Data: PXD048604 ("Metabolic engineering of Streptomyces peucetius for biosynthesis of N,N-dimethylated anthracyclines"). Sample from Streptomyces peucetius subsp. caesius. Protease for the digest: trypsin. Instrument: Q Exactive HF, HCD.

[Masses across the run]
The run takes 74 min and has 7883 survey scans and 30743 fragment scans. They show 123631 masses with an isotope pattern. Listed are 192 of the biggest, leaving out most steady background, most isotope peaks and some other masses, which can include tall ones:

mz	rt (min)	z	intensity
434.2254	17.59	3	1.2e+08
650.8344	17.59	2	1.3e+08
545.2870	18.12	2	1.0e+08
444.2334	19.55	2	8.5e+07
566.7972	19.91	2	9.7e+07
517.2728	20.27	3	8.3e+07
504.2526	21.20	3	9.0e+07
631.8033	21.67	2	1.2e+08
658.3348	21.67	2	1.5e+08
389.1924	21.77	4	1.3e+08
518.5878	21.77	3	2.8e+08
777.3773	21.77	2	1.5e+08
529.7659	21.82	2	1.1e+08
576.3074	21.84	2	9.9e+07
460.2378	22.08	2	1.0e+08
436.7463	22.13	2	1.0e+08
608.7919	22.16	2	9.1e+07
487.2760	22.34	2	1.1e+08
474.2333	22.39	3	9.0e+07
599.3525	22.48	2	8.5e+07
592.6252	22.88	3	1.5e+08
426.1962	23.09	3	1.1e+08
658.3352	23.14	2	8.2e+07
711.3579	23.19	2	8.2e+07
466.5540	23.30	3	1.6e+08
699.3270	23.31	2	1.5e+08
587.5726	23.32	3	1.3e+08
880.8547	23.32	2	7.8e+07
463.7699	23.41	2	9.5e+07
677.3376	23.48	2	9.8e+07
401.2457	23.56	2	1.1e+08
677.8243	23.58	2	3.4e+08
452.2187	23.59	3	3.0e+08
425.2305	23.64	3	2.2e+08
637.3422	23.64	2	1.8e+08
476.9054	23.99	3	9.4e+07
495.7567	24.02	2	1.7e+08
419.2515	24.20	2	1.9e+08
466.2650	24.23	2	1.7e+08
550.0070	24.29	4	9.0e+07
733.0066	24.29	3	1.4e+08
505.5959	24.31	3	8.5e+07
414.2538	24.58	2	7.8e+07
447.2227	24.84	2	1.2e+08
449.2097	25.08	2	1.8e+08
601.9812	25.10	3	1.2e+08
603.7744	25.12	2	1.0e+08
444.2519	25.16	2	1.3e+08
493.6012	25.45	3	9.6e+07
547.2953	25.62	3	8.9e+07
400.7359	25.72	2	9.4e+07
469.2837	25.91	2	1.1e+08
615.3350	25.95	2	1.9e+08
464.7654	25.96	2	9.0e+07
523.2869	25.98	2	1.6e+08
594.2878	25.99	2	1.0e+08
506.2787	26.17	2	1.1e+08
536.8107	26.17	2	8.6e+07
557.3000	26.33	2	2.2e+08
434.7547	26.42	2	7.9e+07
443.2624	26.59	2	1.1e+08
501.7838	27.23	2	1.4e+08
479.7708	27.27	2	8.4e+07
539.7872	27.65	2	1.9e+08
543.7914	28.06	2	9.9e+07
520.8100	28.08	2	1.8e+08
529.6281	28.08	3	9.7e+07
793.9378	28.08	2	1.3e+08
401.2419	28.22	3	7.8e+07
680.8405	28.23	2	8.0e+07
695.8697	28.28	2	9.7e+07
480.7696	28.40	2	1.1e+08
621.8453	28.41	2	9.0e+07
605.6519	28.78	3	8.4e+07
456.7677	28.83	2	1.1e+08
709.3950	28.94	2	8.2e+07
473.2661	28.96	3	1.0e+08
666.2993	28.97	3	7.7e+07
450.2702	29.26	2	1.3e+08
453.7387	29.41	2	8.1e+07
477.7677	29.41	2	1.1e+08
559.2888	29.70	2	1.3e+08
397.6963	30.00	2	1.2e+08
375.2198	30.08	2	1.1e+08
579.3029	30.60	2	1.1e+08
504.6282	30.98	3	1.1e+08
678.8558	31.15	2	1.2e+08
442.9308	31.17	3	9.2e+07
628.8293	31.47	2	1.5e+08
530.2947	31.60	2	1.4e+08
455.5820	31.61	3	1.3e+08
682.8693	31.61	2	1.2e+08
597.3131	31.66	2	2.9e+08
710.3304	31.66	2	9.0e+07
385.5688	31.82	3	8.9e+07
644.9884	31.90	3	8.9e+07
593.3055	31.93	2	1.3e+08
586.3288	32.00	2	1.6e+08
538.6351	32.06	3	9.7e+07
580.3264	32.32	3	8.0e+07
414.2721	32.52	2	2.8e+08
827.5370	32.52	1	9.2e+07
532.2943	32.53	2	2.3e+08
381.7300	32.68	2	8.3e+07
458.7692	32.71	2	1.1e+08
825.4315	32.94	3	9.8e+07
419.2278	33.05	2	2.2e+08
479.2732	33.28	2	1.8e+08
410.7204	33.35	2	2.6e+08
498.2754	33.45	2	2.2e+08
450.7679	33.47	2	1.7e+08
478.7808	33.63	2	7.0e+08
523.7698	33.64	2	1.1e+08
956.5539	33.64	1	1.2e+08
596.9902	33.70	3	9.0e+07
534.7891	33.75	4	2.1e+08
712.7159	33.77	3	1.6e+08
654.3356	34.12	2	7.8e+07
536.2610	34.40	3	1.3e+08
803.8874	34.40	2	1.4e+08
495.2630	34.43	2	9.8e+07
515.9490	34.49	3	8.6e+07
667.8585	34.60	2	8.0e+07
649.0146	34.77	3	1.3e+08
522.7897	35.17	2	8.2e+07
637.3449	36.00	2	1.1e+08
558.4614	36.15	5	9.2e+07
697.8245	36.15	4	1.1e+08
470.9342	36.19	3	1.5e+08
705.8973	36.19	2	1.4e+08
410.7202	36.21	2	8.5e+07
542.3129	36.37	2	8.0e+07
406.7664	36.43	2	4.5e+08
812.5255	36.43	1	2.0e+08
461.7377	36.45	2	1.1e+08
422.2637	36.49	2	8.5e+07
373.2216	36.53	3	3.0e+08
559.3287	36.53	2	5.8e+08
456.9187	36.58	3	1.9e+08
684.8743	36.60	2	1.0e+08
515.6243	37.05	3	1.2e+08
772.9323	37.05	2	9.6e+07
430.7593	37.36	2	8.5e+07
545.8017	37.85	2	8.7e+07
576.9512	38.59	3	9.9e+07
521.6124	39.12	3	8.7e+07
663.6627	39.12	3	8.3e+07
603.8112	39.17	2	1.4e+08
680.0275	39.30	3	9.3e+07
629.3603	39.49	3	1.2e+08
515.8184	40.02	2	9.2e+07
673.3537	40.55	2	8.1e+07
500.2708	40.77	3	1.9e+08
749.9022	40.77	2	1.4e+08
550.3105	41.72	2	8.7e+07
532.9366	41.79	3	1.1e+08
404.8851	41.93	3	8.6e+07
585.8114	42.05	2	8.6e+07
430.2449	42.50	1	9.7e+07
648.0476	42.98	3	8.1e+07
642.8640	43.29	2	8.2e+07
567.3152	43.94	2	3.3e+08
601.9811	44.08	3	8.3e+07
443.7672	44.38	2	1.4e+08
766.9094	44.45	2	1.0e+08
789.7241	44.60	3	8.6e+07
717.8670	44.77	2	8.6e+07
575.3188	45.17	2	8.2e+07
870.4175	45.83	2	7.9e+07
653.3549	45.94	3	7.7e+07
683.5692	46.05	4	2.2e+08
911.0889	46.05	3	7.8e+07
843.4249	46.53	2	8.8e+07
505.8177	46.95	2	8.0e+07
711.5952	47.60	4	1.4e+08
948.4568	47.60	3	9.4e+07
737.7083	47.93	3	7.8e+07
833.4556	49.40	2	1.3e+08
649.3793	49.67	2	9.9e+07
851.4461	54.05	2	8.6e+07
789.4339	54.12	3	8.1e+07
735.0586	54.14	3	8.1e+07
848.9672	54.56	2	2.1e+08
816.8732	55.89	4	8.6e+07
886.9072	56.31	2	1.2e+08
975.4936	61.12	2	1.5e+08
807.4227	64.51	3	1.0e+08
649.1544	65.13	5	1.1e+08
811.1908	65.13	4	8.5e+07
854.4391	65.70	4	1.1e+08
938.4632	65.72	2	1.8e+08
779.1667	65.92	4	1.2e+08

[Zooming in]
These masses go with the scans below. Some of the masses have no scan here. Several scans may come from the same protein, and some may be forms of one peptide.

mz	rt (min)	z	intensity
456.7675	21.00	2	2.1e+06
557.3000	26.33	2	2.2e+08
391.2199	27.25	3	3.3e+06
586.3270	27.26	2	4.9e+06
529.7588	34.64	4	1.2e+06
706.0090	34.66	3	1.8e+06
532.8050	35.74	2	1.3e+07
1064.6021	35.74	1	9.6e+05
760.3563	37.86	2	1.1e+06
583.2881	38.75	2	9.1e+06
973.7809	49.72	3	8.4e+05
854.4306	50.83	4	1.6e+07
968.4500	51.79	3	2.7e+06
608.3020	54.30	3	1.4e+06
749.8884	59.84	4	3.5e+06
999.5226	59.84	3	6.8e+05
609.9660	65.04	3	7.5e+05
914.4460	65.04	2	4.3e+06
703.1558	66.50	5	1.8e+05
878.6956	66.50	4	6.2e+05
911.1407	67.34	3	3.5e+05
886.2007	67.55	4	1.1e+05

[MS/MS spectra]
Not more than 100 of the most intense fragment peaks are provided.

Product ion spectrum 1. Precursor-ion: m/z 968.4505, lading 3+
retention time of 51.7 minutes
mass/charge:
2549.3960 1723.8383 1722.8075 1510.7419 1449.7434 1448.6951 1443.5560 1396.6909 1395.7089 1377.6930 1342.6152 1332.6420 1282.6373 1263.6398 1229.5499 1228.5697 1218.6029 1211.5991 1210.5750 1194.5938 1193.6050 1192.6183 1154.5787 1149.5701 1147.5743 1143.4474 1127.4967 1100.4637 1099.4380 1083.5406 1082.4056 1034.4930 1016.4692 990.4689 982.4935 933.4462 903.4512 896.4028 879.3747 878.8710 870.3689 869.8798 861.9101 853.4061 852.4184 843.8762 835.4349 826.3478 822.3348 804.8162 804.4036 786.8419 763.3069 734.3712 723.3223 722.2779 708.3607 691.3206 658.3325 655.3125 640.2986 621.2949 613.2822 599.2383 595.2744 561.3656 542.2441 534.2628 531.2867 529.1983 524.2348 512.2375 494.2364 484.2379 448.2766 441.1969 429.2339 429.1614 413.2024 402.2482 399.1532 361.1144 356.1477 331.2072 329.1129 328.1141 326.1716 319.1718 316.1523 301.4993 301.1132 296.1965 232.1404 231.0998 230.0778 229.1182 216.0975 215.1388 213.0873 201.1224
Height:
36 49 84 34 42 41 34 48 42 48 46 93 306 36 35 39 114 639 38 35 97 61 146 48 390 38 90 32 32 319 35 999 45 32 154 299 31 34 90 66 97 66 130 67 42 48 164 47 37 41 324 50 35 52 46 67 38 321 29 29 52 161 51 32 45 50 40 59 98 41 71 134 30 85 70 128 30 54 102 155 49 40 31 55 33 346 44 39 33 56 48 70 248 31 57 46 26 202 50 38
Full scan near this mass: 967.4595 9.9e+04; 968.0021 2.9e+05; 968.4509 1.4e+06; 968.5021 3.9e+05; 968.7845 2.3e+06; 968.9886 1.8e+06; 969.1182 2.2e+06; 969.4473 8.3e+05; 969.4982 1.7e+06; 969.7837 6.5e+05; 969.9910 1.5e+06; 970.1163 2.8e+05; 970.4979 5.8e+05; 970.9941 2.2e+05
Ions assigned:
y(2): 232.14
y(3): 331.21
y(4): 402.25
y(5): 531.29
y(6): 691.32
y(7): 804.40
y(8): 933.45
y(9): 1034.49
y(10): 1147.57
y(11): 1218.60
y(12): 1332.64
b(2): 215.14
b(4): 429.23
b(7): 658.33
b(9): 852.42
b(12): 1127.50
b(13): 1228.57
b(14): 1342.62
b(18)^2+: 878.87
y(9)-H2O: 1016.47
y(24)-NH3^2+: 1229.55
b(3)-H2O: 296.20
b(18)-H2O^2+: 869.88
b(18)-NH3^2+: 870.37
internal-TV: 201.12
internal-TN: 216.10
internal-ND: 230.08
internal-DNA: 301.11
internal-TVD: 316.15
internal-C(cam)EA: 361.11
b(18)^2+ M+1: 879.37
Candidate: LTVDGTAGHGSMTNNDNAITELC(cam)EAVGR
Conf.: secure
Alternatives: -
Probable second peptide in the scan: ITPDDLAGATFTISNTGSR, 2+, precursor 968.99. Ions: y(3) 319.17, y(5) 534.26, b(5) 542.24, y(6) 621.29, y(9) 982.49, y(10) 1083.54, y(11) 1154.58, y(12) 1211.60, y(13) 1282.64, y(15) 1510.74

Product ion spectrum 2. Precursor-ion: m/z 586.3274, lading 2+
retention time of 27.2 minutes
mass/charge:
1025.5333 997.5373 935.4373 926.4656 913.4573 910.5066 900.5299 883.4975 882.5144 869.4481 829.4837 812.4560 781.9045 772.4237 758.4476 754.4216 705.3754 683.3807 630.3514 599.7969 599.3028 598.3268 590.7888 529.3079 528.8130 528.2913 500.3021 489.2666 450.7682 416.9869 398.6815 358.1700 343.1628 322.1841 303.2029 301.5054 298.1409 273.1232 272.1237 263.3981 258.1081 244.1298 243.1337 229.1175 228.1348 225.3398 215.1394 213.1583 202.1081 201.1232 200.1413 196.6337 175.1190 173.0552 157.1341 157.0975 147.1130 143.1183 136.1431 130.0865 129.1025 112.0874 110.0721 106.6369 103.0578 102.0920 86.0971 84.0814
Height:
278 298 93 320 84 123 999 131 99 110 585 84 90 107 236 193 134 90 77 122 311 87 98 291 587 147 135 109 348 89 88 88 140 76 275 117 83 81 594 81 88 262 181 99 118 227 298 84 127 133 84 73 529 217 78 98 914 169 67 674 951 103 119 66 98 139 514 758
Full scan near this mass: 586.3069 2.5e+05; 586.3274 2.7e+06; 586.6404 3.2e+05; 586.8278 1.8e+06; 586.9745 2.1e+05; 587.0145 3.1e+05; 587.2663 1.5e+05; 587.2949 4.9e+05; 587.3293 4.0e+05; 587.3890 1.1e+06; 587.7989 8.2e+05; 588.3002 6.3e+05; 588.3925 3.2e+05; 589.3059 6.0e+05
Ions assigned:
y(1): 147.11
y(3): 303.20
y(5): 489.27
y(7): 758.45
y(8): 829.48
y(9): 900.53
y(9)^2+: 450.77
y(10)^2+: 500.30
y(11)^2+: 528.81
b(2): 173.06
b(3): 272.12
b(4): 343.16
b(7): 683.38
b(9): 869.45
b(10): 926.47
b(11): 1025.53
y(1)-H2O: 129.10
y(1)-NH3: 130.09
y(8)-NH3: 812.46
y(9)-H2O: 882.51
y(9)-NH3: 883.50
a(3): 244.13
a(11): 997.54
internal-GV: 157.10
internal-GVA: 228.13
Imm-K-NH3: 84.08
Imm-L/I: 86.10
Imm-R-NH3: 112.09
Candidate: DGVAALRGEGVK
Conf.: secure
Alternatives: -

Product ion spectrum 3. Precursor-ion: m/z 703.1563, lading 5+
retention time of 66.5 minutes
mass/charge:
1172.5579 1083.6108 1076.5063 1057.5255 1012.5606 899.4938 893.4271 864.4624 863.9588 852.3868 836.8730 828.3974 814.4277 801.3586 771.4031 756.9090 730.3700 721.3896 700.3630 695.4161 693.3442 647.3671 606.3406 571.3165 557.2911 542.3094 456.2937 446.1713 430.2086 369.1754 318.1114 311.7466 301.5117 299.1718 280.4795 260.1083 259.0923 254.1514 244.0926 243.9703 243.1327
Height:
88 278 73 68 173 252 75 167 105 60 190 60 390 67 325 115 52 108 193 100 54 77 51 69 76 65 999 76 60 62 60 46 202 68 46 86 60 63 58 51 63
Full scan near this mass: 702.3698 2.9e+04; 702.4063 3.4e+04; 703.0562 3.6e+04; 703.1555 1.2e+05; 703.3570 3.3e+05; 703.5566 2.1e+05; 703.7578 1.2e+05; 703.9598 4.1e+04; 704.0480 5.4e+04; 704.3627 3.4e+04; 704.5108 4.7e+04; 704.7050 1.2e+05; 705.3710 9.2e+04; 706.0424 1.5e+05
Ions assigned:
y(4): 456.29
y(5): 571.32
y(6): 700.36
y(7): 771.40
y(8): 899.49
y(9): 1012.56
y(10): 1083.61
y(10)^2+: 542.31
y(13)^2+: 721.39
y(14)^2+: 756.91
y(15)^2+: 814.43
y(16)^2+: 863.96
b(8): 852.39
b(15)^2+: 801.36
b(16)^2+: 836.87
b(17)^2+: 893.43
y(12)-NH3^2+: 647.37
b(10)-H2O: 1076.51
internal-LE: 243.13
internal-DGA: 244.09
internal-MQ: 260.11
internal-QVA: 299.17
internal-DAM: 318.11
internal-AMQV: 430.21
internal-DAMQ: 446.17
y(16)^2+ M+1: 864.46
Candidate: EDVHGDKALETSFDGALVDAMQVALKAEDPIAR
Conf.: probable
Alternatives: -

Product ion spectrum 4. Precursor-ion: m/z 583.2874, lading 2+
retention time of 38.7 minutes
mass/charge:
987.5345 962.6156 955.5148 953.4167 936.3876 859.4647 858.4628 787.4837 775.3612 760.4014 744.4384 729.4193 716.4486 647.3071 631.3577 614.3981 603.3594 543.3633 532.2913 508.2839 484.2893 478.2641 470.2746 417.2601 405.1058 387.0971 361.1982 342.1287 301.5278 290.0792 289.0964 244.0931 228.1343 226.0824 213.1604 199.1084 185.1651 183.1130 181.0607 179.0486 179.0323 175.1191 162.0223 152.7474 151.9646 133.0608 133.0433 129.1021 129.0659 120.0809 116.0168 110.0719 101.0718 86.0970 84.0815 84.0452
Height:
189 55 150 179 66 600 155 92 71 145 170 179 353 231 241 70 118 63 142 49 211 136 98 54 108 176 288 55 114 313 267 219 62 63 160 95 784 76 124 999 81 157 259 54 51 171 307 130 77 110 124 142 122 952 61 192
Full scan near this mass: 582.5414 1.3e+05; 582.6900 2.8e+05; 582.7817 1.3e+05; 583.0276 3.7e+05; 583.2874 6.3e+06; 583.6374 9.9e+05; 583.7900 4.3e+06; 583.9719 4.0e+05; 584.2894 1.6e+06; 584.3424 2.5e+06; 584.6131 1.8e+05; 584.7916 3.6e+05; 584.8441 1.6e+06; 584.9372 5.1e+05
Ions assigned:
y(1): 179.05
y(7): 953.42
b(2): 213.16
b(4): 484.29
b(5): 631.36
b(6): 744.44
b(7): 859.46
b(8): 987.53
y(2)-H2O: 289.10
y(2)-NH3: 290.08
y(3)-NH3: 405.11
y(7)-NH3: 936.39
a(2): 185.17
a(5): 603.36
a(6): 716.45
internal-DQ: 244.09
internal-RFI: 417.26
internal-LDRF: 532.29
Imm-Q-NH3: 84.05
Imm-L/I: 86.10
Imm-Q: 101.07
Imm-F: 120.08
Imm-C(cam): 133.04
Candidate: VLDRFIDQC(cam)
Conf.: secure
Alternatives: -

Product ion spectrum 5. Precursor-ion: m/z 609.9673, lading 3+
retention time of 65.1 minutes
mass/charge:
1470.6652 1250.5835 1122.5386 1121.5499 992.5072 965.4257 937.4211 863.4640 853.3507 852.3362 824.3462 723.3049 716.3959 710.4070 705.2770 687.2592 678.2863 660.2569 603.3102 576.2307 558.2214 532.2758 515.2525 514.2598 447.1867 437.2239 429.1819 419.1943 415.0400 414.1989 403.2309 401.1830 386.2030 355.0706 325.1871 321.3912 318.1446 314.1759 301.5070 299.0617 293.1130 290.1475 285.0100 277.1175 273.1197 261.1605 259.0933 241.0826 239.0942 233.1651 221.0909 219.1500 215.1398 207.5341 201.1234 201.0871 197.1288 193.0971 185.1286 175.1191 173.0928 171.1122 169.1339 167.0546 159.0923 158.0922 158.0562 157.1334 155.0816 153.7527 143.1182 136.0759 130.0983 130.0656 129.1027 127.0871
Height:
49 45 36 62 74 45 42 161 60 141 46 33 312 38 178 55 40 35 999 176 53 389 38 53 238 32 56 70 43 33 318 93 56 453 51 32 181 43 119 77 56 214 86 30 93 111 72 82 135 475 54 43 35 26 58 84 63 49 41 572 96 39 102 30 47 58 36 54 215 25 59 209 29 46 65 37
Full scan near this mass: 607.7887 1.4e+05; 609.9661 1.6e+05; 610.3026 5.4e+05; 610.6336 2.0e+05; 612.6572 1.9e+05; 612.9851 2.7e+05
Ions assigned:
y(1): 175.12
y(2): 290.15
y(3): 403.23
y(4): 532.28
y(5): 603.31
y(6): 716.40
y(7): 863.46
y(8): 992.51
y(9): 1121.55
y(10): 1250.58
y(12): 1470.67
b(2): 261.16
b(8): 965.43
y(1)-NH3: 158.09
y(2)-NH3: 273.12
y(3)-NH3: 386.20
y(4)-H2O: 514.26
y(4)-NH3: 515.25
a(2): 233.17
internal-PG-CO: 127.09
internal-PG: 155.08
internal-LA-CO: 157.13
internal-AE-CO: 173.09
internal-LA: 185.13
internal-GY-CO: 193.10
internal-AE: 201.09
internal-GY: 221.09
internal-EE-H2O: 241.08
internal-EE: 259.09
internal-EF: 277.12
internal-YE: 293.11
internal-PGY: 318.14
internal-PGYE: 447.19
internal-PGYEE: 576.23
internal-PGYEEE: 705.28
Imm-Y: 136.08
Candidate: FLPGYEEEFLAELDR
Conf.: secure
Alternatives: -

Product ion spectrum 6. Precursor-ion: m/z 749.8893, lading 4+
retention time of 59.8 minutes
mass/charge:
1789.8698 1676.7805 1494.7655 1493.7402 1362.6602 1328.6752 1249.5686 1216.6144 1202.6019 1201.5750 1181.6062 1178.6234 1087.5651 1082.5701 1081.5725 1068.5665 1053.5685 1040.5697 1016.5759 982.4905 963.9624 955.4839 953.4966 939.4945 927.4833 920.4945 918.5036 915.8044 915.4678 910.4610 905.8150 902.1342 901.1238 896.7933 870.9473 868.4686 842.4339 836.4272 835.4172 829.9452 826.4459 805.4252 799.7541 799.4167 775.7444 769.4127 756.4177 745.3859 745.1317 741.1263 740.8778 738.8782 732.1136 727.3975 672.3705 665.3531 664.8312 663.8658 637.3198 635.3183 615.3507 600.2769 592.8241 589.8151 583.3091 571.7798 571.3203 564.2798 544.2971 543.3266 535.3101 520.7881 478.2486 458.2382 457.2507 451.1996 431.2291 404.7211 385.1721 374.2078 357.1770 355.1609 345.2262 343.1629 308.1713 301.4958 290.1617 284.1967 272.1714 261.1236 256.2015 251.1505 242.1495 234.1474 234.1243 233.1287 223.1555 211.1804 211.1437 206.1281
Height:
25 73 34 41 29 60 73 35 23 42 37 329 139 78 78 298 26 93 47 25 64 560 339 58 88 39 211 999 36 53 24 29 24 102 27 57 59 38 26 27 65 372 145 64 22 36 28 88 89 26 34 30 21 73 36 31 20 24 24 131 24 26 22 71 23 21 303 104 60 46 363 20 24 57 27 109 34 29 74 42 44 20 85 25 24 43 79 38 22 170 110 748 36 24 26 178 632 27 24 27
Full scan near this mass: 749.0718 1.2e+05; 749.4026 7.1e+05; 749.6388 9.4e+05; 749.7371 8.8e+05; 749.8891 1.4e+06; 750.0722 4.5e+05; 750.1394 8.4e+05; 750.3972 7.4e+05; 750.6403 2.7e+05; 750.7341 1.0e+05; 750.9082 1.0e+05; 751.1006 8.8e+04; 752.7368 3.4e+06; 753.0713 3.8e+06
Ions assigned:
y(3): 345.23
y(5): 571.32
y(6): 672.37
y(10)^2+: 535.31
y(11)^2+: 592.82
y(13)^2+: 663.87
y(18)^2+: 927.48
y(21)^3+: 727.40
y(23)^3+: 799.42
y(24)^3+: 842.43
y(25)^3+: 896.79
y(26)^3+: 915.80
y(27)^3+: 953.50
b(2): 251.15
b(3): 308.17
b(5): 600.28
b(10)^2+: 571.78
b(15)^2+: 835.42
b(16)^2+: 870.95
b(18)^2+: 963.96
y(8)-NH3: 868.47
y(9)-NH3: 939.49
y(21)-H2O^2+: 1081.57
b(3)-H2O: 290.16
a(2): 223.16
prec-H2O^4+: 745.13
prec-NH3^4+: 745.39
internal-AVA: 242.15
internal-DAVA: 357.18
y(23)^3+ M+1: 799.75
Candidate: HLGYESEAVRIEDAVAADLAGRTPEAVR with an M+1 precursor
Conf.: secure
Alternatives: -

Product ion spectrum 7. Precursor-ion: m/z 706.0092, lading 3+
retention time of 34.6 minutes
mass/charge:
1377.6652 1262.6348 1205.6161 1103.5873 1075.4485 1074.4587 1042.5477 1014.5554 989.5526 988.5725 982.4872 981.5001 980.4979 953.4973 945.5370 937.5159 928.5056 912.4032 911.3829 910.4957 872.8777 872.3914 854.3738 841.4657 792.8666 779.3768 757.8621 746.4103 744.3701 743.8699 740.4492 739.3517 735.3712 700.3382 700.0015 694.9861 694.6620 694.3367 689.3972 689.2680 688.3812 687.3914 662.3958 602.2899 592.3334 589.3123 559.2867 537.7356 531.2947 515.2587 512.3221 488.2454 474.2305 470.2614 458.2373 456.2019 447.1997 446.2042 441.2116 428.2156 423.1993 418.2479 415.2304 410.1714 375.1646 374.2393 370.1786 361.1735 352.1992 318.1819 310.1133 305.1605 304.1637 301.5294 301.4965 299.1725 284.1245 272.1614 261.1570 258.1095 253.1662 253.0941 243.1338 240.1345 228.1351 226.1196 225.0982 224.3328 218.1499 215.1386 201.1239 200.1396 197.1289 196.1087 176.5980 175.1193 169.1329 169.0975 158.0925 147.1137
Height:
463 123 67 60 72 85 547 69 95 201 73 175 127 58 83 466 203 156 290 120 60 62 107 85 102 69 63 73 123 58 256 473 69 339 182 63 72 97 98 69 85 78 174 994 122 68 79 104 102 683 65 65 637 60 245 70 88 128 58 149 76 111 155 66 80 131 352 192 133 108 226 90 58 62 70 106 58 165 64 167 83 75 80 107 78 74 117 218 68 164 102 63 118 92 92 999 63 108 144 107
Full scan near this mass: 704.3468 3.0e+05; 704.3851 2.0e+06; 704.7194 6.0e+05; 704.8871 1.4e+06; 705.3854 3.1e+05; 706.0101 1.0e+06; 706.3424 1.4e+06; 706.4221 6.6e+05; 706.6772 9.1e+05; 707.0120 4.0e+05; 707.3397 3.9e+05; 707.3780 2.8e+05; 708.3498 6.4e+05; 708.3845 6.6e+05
Ions assigned:
y(1): 175.12
y(2): 304.16
y(4): 458.24
y(5): 515.26
y(6): 602.29
y(7): 739.35
y(7)^2+: 370.18
y(8): 854.37
y(9): 911.38
y(9)^2+: 456.20
y(10): 1074.46
y(10)^2+: 537.74
b(2): 243.13
b(4): 512.32
b(7): 841.47
b(8): 928.51
b(9): 1042.55
b(10): 1205.62
b(11): 1262.63
b(12): 1377.67
b(13)^2+: 757.86
y(1)-NH3: 158.09
y(4)-NH3: 441.21
y(7)-H2O^2+: 361.17
y(9)-H2O^2+: 447.20
y(16)-NH3^2+: 872.39
b(8)-H2O: 910.50
b(14)-NH3^2+: 792.87
a(2): 215.14
a(9): 1014.56
prec-H2O^3+: 700.00
prec-NH3^3+: 700.34
internal-HS: 225.10
internal-DH: 253.09
internal-PGE: 284.12
internal-GDH: 310.11
Candidate: ELIRIDTSNYGDHSGPGER
Conf.: secure
Alternatives: -

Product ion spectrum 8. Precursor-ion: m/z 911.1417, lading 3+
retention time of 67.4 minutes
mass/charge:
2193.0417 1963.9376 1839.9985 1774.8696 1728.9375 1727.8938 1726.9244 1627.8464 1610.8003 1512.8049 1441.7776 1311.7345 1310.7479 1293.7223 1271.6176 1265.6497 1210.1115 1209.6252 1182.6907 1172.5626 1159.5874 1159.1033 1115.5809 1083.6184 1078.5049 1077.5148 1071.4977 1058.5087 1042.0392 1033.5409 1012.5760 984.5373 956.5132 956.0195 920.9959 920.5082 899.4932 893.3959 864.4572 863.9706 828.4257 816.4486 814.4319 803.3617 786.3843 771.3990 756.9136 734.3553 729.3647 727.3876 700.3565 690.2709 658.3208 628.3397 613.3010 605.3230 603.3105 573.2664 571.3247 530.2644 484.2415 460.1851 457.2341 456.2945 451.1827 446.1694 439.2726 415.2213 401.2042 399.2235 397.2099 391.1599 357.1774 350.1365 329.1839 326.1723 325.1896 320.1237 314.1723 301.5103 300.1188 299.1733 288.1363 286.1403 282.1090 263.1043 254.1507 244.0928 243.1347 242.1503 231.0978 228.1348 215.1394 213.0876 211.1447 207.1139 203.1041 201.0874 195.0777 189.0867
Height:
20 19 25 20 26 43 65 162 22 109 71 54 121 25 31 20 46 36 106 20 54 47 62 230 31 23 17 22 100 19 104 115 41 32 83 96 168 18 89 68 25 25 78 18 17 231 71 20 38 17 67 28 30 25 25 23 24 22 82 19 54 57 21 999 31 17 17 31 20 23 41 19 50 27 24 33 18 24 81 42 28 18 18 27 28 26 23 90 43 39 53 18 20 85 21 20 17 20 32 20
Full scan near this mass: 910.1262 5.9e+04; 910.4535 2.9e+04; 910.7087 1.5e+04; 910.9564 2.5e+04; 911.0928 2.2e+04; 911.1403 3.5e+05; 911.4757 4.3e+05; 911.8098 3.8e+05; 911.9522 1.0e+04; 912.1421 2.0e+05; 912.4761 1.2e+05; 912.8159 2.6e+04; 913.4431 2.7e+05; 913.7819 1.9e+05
Against scan 3, this peptide measures about 780.34 Da lighter. The peaks in common include scan 3's y(6), y(7), y(8), y(9), y(10), y(14)^2+, y(15)^2+ and y(16)^2+.
Ions assigned:
y(4): 456.29
y(5): 571.32
y(6): 700.36
y(7): 771.40
y(8): 899.49
y(9): 1012.58
y(10): 1083.62
y(11): 1182.69
y(12): 1310.75
y(13): 1441.78
y(14): 1512.80
y(14)^2+: 756.91
y(15): 1627.85
y(15)^2+: 814.43
y(16): 1726.92
y(16)^2+: 863.97
y(17): 1840.00
y(17)^2+: 920.51
y(18)^2+: 956.02
y(19)^2+: 984.54
y(20)^2+: 1042.04
y(21)^2+: 1115.58
y(22)^2+: 1159.10
y(23)^2+: 1209.63
b(3): 314.17
b(4): 415.22
y(4)-NH3: 439.27
y(12)-NH3: 1293.72
y(15)-NH3: 1610.80
y(20)-NH3^2+: 1033.54
y(24)-NH3^2+: 1265.65
b(4)-H2O: 397.21
b(5)-H2O: 484.24
b(8)-H2O: 803.36
internal-TS: 189.09
internal-AE: 201.09
internal-ET-CO: 203.10
internal-PI: 211.14
internal-DP: 213.09
internal-LE-CO: 215.14
internal-QV: 228.13
internal-ET: 231.10
internal-GAL: 242.15
internal-LE: 243.13
internal-DGA: 244.09
internal-FD: 263.10
internal-VDA: 286.14
internal-QVA: 299.17
internal-FDG: 320.12
internal-DPI: 326.17
internal-KAE: 329.18
internal-SFD: 350.14
internal-DGAL: 357.18
internal-FDGA: 391.16
internal-ALVD: 399.22
internal-DAMQ: 446.17
internal-TSFD: 451.18
y(18)^2+ M+1: 956.51
Candidate: ALETSFDGALVDAMQVALKAEDPIAR
Conf.: secure
Alternatives: -

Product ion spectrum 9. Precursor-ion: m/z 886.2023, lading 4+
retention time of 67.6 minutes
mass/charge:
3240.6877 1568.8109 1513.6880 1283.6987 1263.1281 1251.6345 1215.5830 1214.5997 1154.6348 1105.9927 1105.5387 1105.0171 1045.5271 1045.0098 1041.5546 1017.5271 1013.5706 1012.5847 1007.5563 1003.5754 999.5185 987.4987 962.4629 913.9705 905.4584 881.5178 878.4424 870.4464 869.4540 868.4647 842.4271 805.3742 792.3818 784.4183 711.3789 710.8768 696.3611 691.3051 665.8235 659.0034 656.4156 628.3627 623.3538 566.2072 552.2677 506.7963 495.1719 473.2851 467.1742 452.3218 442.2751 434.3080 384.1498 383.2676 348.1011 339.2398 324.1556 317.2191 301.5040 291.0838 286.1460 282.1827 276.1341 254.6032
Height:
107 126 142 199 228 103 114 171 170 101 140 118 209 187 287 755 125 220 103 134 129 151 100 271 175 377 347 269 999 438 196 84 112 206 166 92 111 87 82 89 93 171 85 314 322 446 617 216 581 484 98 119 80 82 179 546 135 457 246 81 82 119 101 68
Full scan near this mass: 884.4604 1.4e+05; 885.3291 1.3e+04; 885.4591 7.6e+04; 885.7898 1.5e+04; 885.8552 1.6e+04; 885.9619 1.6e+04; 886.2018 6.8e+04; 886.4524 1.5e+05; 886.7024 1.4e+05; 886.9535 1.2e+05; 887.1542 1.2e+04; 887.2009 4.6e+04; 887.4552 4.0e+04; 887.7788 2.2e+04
Ions assigned:
y(3): 317.22
y(6): 628.36
y(8)^2+: 442.28
y(9): 1012.58
y(9)^2+: 506.80
y(12): 1283.70
y(13)^2+: 710.88
y(14)^2+: 784.42
y(16)^2+: 878.44
y(17)^2+: 913.97
y(18)^2+: 987.50
y(19)^2+: 1045.01
y(22)^2+: 1214.60
y(23)^2+: 1263.13
y(23)^3+: 842.43
b(2): 291.08
b(3): 348.10
b(4): 495.17
b(5): 566.21
b(9): 1017.53
b(14): 1568.81
y(16)-H2O^2+: 869.45
y(17)-NH3^2+: 905.46
b(9)-H2O: 999.52
a(4): 467.17
internal-GFA: 276.13
internal-APL: 282.18
internal-PPE: 324.16
internal-PLK: 339.24
internal-PLKL: 452.32
internal-PPELD: 552.27
Candidate: C(pyrocam)FGFAPLKLPPELDFAGMFHGVDERVPVDGLK
Conf.: favoured
Alternatives: -

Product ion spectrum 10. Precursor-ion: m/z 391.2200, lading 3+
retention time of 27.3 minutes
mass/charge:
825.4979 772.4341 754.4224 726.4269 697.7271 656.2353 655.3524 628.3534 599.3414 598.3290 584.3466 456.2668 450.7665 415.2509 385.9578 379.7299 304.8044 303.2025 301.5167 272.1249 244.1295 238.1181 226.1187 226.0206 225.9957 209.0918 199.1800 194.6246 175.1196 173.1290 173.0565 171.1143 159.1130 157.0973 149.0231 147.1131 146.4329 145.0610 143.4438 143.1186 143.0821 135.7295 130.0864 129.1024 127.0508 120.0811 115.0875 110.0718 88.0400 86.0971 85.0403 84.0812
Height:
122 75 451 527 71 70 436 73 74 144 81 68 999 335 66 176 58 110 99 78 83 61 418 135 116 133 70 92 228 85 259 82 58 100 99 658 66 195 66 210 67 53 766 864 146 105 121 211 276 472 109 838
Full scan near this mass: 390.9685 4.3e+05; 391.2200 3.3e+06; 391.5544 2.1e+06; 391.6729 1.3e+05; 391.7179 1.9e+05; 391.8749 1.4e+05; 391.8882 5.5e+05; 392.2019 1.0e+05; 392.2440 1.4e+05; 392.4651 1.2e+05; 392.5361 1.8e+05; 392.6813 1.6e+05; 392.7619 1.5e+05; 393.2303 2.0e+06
Same neutral mass as scan 2, at another charge and at about the same time. The peaks in common include that scan's b(2), b(3), y(1), y(3) and y(9)^2+.
Ions assigned:
y(1): 147.11
y(3): 303.20
y(7)^2+: 379.73
y(8)^2+: 415.25
y(9)^2+: 450.77
b(2): 173.06
b(3): 272.12
y(1)-H2O: 129.10
y(1)-NH3: 130.09
y(6)-NH3: 628.35
a(1): 88.04
a(2): 145.06
a(3): 244.13
Imm-K-NH3: 84.08
Imm-L/I: 86.10
Candidate: DGVAALRGEGVK
Conf.: secure
Alternatives: -

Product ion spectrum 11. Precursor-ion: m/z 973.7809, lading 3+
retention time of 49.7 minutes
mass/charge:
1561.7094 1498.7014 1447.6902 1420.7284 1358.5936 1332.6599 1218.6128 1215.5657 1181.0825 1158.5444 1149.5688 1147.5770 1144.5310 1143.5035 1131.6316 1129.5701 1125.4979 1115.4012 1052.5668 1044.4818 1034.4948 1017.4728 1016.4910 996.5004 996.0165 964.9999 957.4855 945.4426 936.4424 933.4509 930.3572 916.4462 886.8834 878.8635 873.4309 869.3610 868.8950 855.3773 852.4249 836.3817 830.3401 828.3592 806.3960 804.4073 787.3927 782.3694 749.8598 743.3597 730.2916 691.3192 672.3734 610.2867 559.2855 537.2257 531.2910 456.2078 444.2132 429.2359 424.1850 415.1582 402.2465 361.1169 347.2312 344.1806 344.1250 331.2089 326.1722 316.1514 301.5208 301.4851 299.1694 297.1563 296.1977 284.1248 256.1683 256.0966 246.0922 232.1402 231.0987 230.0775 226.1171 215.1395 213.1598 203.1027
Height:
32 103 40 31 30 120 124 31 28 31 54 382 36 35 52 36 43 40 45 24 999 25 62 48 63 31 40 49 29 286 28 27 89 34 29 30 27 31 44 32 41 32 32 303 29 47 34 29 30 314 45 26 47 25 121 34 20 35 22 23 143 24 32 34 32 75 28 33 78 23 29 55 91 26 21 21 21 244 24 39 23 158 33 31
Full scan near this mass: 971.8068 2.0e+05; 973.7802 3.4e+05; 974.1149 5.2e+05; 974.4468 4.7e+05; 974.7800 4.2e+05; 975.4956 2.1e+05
Against scan 1, the neutral mass is about 15.99 Da heavier. The peaks in common include that scan's y(5), y(6), y(7), y(8), y(9), y(10), y(11) and y(12). Shifted by that mass, divided by the ion's charge: that scan's b(12) to 1143.50, b(14) to 1358.59, b(18)^2+ to 886.88.
Ions assigned:
y(2): 232.14
y(3): 331.21
y(4): 402.25
y(5): 531.29
y(6): 691.32
y(7): 804.41
y(8): 933.45
y(9): 1034.49
y(10): 1147.58
y(11): 1218.61
y(12): 1332.66
y(13): 1447.69
y(14): 1561.71
b(2): 215.14
b(4): 429.24
b(9): 852.42
b(12): 1143.50
b(14): 1358.59
b(18)^2+: 886.88
y(9)-H2O: 1016.49
y(9)-NH3: 1017.47
y(10)-H2O: 1129.57
b(3)-H2O: 296.20
b(12)-H2O: 1125.50
internal-TE-CO: 203.10
internal-ND: 230.08
internal-TE: 231.10
internal-NAI: 299.17
internal-TVD: 316.15
internal-ITE-H2O: 326.17
internal-ITE: 344.18
internal-C(cam)EA: 361.12
internal-NDNA: 415.16
Candidate: LTVDGTAGHGSM(ox)TNNDNAITELC(cam)EAVGR
Conf.: secure
Alternatives: -

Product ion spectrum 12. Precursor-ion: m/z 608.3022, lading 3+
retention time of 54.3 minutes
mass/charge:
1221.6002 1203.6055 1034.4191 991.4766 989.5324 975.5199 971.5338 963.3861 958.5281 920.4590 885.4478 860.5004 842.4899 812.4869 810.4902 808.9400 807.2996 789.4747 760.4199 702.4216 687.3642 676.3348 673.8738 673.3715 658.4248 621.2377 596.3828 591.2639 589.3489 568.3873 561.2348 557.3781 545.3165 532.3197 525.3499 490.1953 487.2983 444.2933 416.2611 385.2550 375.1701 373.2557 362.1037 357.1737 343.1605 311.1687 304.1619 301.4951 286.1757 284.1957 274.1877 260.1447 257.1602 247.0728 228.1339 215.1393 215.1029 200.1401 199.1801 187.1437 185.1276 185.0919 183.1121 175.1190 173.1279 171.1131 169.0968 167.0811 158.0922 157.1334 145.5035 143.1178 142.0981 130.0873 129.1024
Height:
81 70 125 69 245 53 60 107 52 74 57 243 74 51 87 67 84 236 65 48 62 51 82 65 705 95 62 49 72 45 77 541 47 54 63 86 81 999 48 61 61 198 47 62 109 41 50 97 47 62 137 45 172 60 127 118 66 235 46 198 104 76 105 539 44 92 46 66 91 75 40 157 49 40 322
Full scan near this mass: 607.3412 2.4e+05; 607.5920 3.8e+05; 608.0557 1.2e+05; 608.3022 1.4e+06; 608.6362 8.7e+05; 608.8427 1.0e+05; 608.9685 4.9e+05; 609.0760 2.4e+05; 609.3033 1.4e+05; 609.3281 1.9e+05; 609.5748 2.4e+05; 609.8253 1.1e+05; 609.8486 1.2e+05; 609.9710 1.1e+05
Ions assigned:
y(1): 175.12
y(2): 274.19
y(3): 373.26
y(4): 444.29
y(5): 557.38
y(6): 658.42
y(7): 789.47
y(8): 860.50
y(9): 975.52
y(11): 1221.60
b(3): 228.13
b(4): 343.16
b(9): 963.39
b(10): 1034.42
y(1)-NH3: 158.09
y(2)-NH3: 257.16
y(8)-H2O: 842.49
a(3): 200.14
internal-AV-CO: 143.12
internal-LA-CO: 157.13
internal-AV: 171.11
internal-LA: 185.13
internal-TL-CO: 187.14
internal-VD: 215.10
internal-TL: 215.14
internal-DM: 247.07
internal-MK: 260.14
internal-LAV: 284.20
internal-TLA: 286.18
internal-DMD: 362.10
internal-DMK: 375.17
internal-DMKD: 490.20
Candidate: GAVDMKDMDAMTLAVVR
Conf.: secure
Alternatives: -

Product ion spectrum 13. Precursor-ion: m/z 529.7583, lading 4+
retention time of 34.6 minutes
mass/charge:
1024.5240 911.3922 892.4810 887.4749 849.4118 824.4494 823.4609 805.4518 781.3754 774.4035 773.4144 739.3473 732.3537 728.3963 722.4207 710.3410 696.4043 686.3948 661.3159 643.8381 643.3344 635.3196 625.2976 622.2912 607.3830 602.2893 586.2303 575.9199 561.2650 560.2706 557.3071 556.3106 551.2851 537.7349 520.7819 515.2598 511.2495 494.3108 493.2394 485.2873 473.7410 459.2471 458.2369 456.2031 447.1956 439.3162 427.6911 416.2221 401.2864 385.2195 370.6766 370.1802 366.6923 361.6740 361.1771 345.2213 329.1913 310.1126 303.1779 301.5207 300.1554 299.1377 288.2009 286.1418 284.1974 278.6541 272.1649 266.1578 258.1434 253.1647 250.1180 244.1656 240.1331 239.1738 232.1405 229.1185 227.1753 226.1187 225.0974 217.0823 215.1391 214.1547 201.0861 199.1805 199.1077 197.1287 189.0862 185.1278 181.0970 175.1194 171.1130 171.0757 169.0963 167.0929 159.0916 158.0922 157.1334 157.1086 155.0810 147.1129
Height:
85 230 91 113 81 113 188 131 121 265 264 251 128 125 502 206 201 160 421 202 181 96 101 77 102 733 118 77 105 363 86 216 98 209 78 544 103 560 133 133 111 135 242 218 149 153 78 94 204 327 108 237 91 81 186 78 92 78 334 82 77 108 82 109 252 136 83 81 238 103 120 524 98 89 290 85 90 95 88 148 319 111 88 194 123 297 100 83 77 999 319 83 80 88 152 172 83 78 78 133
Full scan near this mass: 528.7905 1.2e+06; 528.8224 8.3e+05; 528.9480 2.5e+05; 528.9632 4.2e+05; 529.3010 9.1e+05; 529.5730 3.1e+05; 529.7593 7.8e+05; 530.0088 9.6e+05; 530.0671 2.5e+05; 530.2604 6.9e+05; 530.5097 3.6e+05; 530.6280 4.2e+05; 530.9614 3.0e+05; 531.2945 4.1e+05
Same neutral mass as scan 7, in a different charge state and at about the same time. The peaks in common include that scan's y(4), y(5), y(6), y(7), y(7)^2+, y(9), y(9)^2+ and y(10)^2+.
Ions assigned:
y(1): 175.12
y(3): 361.18
y(3)^2+: 181.10
y(4): 458.24
y(5): 515.26
y(6): 602.29
y(7): 739.35
y(7)^2+: 370.18
y(8)^2+: 427.69
y(9): 911.39
y(9)^2+: 456.20
y(10)^2+: 537.73
y(17)^3+: 625.30
y(1)-H2O: 157.11
y(1)-NH3: 158.09
y(9)-H2O^2+: 447.20
b(4)-H2O: 494.31
b(6)-H2O: 722.42
b(7)-H2O: 823.46
b(7)-NH3: 824.45
a(2): 215.14
internal-SGPG: 299.14
internal-GDH: 310.11
internal-RID: 385.22
Candidate: ELIRIDTSNYGDHSGPGER
Conf.: secure
Alternatives: -

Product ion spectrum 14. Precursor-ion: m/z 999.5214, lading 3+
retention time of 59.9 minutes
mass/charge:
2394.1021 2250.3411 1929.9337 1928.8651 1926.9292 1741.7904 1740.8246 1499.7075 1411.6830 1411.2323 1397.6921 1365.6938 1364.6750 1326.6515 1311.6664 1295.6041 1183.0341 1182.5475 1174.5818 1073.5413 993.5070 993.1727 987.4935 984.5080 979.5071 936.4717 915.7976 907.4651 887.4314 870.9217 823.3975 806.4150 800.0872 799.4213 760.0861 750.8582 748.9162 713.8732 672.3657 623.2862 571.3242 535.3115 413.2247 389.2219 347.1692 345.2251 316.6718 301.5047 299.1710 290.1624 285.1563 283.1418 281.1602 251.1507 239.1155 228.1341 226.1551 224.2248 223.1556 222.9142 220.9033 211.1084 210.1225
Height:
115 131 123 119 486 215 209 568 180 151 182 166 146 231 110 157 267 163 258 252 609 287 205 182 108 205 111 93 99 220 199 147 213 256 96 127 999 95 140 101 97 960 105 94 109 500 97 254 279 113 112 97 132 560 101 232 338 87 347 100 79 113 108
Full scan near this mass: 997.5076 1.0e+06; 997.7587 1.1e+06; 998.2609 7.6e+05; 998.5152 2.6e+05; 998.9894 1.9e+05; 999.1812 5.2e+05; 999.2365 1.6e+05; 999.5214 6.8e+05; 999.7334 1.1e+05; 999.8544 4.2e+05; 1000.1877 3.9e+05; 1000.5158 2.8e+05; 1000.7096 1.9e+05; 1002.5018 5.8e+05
Ions assigned:
y(3): 345.23
y(5): 571.32
y(6): 672.37
y(10)^2+: 535.31
y(15)^2+: 748.92
y(16)^2+: 806.42
y(26)^3+: 915.80
b(2): 251.15
b(13): 1499.71
b(16): 1740.82
b(16)^2+: 870.92
b(18): 1926.93
b(27)^2+: 1411.23
y(26)-NH3^2+: 1364.68
b(3)-H2O: 290.16
a(2): 223.16
prec-H2O^3+: 993.17
prec-NH3^3+: 993.51
Candidate: HLGYESEAVRIEDAVAADLAGRTPEAVR with an M+1 precursor
Conf.: probable
Alternatives: -

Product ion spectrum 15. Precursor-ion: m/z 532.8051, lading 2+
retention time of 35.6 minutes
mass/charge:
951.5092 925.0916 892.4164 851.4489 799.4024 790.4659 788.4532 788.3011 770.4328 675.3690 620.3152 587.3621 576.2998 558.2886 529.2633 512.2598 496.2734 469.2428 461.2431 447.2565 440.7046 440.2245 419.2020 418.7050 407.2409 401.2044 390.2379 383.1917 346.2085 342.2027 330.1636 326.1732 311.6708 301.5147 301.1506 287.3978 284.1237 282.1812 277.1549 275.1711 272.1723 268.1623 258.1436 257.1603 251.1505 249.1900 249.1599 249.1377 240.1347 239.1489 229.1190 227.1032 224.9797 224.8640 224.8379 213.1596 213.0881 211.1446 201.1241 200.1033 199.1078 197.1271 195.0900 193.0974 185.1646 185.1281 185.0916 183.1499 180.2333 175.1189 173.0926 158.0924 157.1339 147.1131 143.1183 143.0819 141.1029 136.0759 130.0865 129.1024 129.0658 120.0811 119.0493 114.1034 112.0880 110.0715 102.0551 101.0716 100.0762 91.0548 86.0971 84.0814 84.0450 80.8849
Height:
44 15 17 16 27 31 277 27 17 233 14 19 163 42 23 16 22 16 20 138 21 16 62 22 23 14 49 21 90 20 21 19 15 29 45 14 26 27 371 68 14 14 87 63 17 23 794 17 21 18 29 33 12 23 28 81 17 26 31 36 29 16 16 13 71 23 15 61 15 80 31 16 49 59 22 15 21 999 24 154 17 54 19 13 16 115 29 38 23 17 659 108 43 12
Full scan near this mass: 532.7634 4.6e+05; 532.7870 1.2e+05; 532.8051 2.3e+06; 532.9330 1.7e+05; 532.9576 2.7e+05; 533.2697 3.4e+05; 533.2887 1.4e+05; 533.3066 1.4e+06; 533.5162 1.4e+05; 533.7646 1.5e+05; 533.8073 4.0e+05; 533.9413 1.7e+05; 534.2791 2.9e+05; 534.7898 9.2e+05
Ions assigned:
y(1): 147.11
y(2): 275.17
y(3): 346.21
y(4): 447.26
y(5): 576.30
y(6): 675.37
y(7): 788.45
y(8): 951.51
b(2): 277.15
b(3): 390.24
y(1)-H2O: 129.10
y(1)-NH3: 130.09
y(2)-H2O: 257.16
y(2)-NH3: 258.14
y(5)-H2O: 558.29
a(2): 249.16
internal-TA: 173.09
internal-LV-CO: 185.16
internal-AQ: 200.10
internal-VE-CO: 201.12
internal-LV: 213.16
internal-VE: 229.12
internal-TAQ: 301.15
internal-VET: 330.16
internal-LVE: 342.20
internal-VETA: 401.20
Imm-E-H2O: 84.05
Imm-K-NH3: 84.08
Imm-L/I: 86.10
Imm-Q: 101.07
Imm-E: 102.06
Imm-Y: 136.08
Candidate: LYLVETAQK
Conf.: secure
Alternatives: -

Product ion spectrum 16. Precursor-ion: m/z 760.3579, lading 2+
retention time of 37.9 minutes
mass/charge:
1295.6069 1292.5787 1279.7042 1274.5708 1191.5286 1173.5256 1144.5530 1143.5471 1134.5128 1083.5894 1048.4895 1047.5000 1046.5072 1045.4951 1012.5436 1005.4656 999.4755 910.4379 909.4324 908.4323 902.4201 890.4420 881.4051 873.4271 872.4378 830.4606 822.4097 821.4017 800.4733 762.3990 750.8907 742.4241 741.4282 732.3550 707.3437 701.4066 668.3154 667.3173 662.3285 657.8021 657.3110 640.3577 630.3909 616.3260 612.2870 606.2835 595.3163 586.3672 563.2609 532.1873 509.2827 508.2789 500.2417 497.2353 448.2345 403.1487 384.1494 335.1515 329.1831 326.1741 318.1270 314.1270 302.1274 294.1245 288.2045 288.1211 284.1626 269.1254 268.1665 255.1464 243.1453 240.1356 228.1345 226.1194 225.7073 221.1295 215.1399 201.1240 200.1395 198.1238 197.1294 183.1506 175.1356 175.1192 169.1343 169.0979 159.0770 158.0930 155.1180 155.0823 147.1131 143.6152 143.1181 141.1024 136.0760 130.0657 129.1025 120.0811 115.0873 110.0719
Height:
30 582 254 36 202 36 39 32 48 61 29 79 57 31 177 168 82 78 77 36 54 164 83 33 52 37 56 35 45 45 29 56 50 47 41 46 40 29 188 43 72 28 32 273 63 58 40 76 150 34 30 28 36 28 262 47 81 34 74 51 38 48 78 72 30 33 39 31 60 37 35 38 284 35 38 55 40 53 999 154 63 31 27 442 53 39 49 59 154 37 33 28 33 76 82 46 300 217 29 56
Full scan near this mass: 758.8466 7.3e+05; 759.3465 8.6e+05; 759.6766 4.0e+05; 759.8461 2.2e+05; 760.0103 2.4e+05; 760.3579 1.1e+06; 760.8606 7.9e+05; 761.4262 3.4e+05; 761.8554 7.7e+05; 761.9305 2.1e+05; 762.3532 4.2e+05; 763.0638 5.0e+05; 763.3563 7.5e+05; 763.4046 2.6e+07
Ions assigned:
y(1): 175.12
y(2): 335.15
y(3): 448.23
y(4): 563.26
y(5): 662.33
y(7): 890.44
y(8): 1005.47
y(9): 1134.51
y(10): 1191.53
y(11): 1292.58
b(2): 228.13
b(3): 329.18
y(1)-NH3: 158.09
y(2)-NH3: 318.13
y(7)-H2O: 872.44
y(10)-H2O: 1173.53
y(11)-H2O: 1274.57
b(5)-H2O: 497.24
a(2): 200.14
internal-TG: 159.08
internal-VT: 201.12
internal-TGE: 288.12
internal-TGED: 403.15
Candidate: (cam)-AVTGEDEVVDLC(cam)R
Conf.: uncertain
Alternatives: -

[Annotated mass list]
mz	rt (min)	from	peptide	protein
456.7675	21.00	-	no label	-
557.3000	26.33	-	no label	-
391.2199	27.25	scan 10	DGVAALRGEGVK	-
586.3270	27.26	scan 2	DGVAALRGEGVK	-
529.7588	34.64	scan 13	ELIRIDTSNYGDHSGPGER	M20/M25/M40 family metallo-hydrolase (A0ABY6I5I4)
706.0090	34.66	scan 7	ELIRIDTSNYGDHSGPGER	M20/M25/M40 family metallo-hydrolase (A0ABY6I5I4)
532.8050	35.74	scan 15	LYLVETAQK	M20/M25/M40 family metallo-hydrolase (A0ABY6I5I4)
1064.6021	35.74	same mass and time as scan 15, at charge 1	LYLVETAQK	M20/M25/M40 family metallo-hydrolase (A0ABY6I5I4)
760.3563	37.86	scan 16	(cam)-AVTGEDEVVDLC(cam)R (uncertain)	M20/M25/M40 family metallo-hydrolase (A0ABY6I5I4), if the peptide is right
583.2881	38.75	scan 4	VLDRFIDQC(cam)	M20/M25/M40 family metallo-hydrolase (A0ABY6I5I4)
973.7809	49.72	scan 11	LTVDGTAGHGSM(ox)TNNDNAITELC(cam)EAVGR	M20/M25/M40 family metallo-hydrolase (A0ABY6I5I4)
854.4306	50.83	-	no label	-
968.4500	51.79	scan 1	LTVDGTAGHGSMTNNDNAITELC(cam)EAVGR	M20/M25/M40 family metallo-hydrolase (A0ABY6I5I4)
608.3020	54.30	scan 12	GAVDMKDMDAMTLAVVR	M20/M25/M40 family metallo-hydrolase (A0ABY6I5I4)
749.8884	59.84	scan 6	HLGYESEAVRIEDAVAADLAGRTPEAVR with an M+1 precursor	-
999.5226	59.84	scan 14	HLGYESEAVRIEDAVAADLAGRTPEAVR with an M+1 precursor	-
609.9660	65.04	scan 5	FLPGYEEEFLAELDR	M20/M25/M40 family metallo-hydrolase (A0ABY6I5I4)
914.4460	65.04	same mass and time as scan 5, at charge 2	FLPGYEEEFLAELDR	M20/M25/M40 family metallo-hydrolase (A0ABY6I5I4)
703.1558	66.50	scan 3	EDVHGDKALETSFDGALVDAMQVALKAEDPIAR	M20/M25/M40 family metallo-hydrolase (A0ABY6I5I4)
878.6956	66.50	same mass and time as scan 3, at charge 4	EDVHGDKALETSFDGALVDAMQVALKAEDPIAR	M20/M25/M40 family metallo-hydrolase (A0ABY6I5I4)
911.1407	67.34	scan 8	ALETSFDGALVDAMQVALKAEDPIAR	M20/M25/M40 family metallo-hydrolase (A0ABY6I5I4)
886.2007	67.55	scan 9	C(pyrocam)FGFAPLKLPPELDFAGMFHGVDERVPVDGLK (uncertain)	M20/M25/M40 family metallo-hydrolase (A0ABY6I5I4), if the peptide is right

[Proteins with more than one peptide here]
- Scans 1, 3, 4, 5, 7, 8, 11, 12, 13 and 15: 8 peptides of M20/M25/M40 family metallo-hydrolase (OGH68_07065, A0ABY6I5I4). These scans cover residues 22-40, 117-133, 196-204, 211-238, 320-334, 343-375 and 433-441 of its 441 residues. Scans 9 and 16 may belong here too.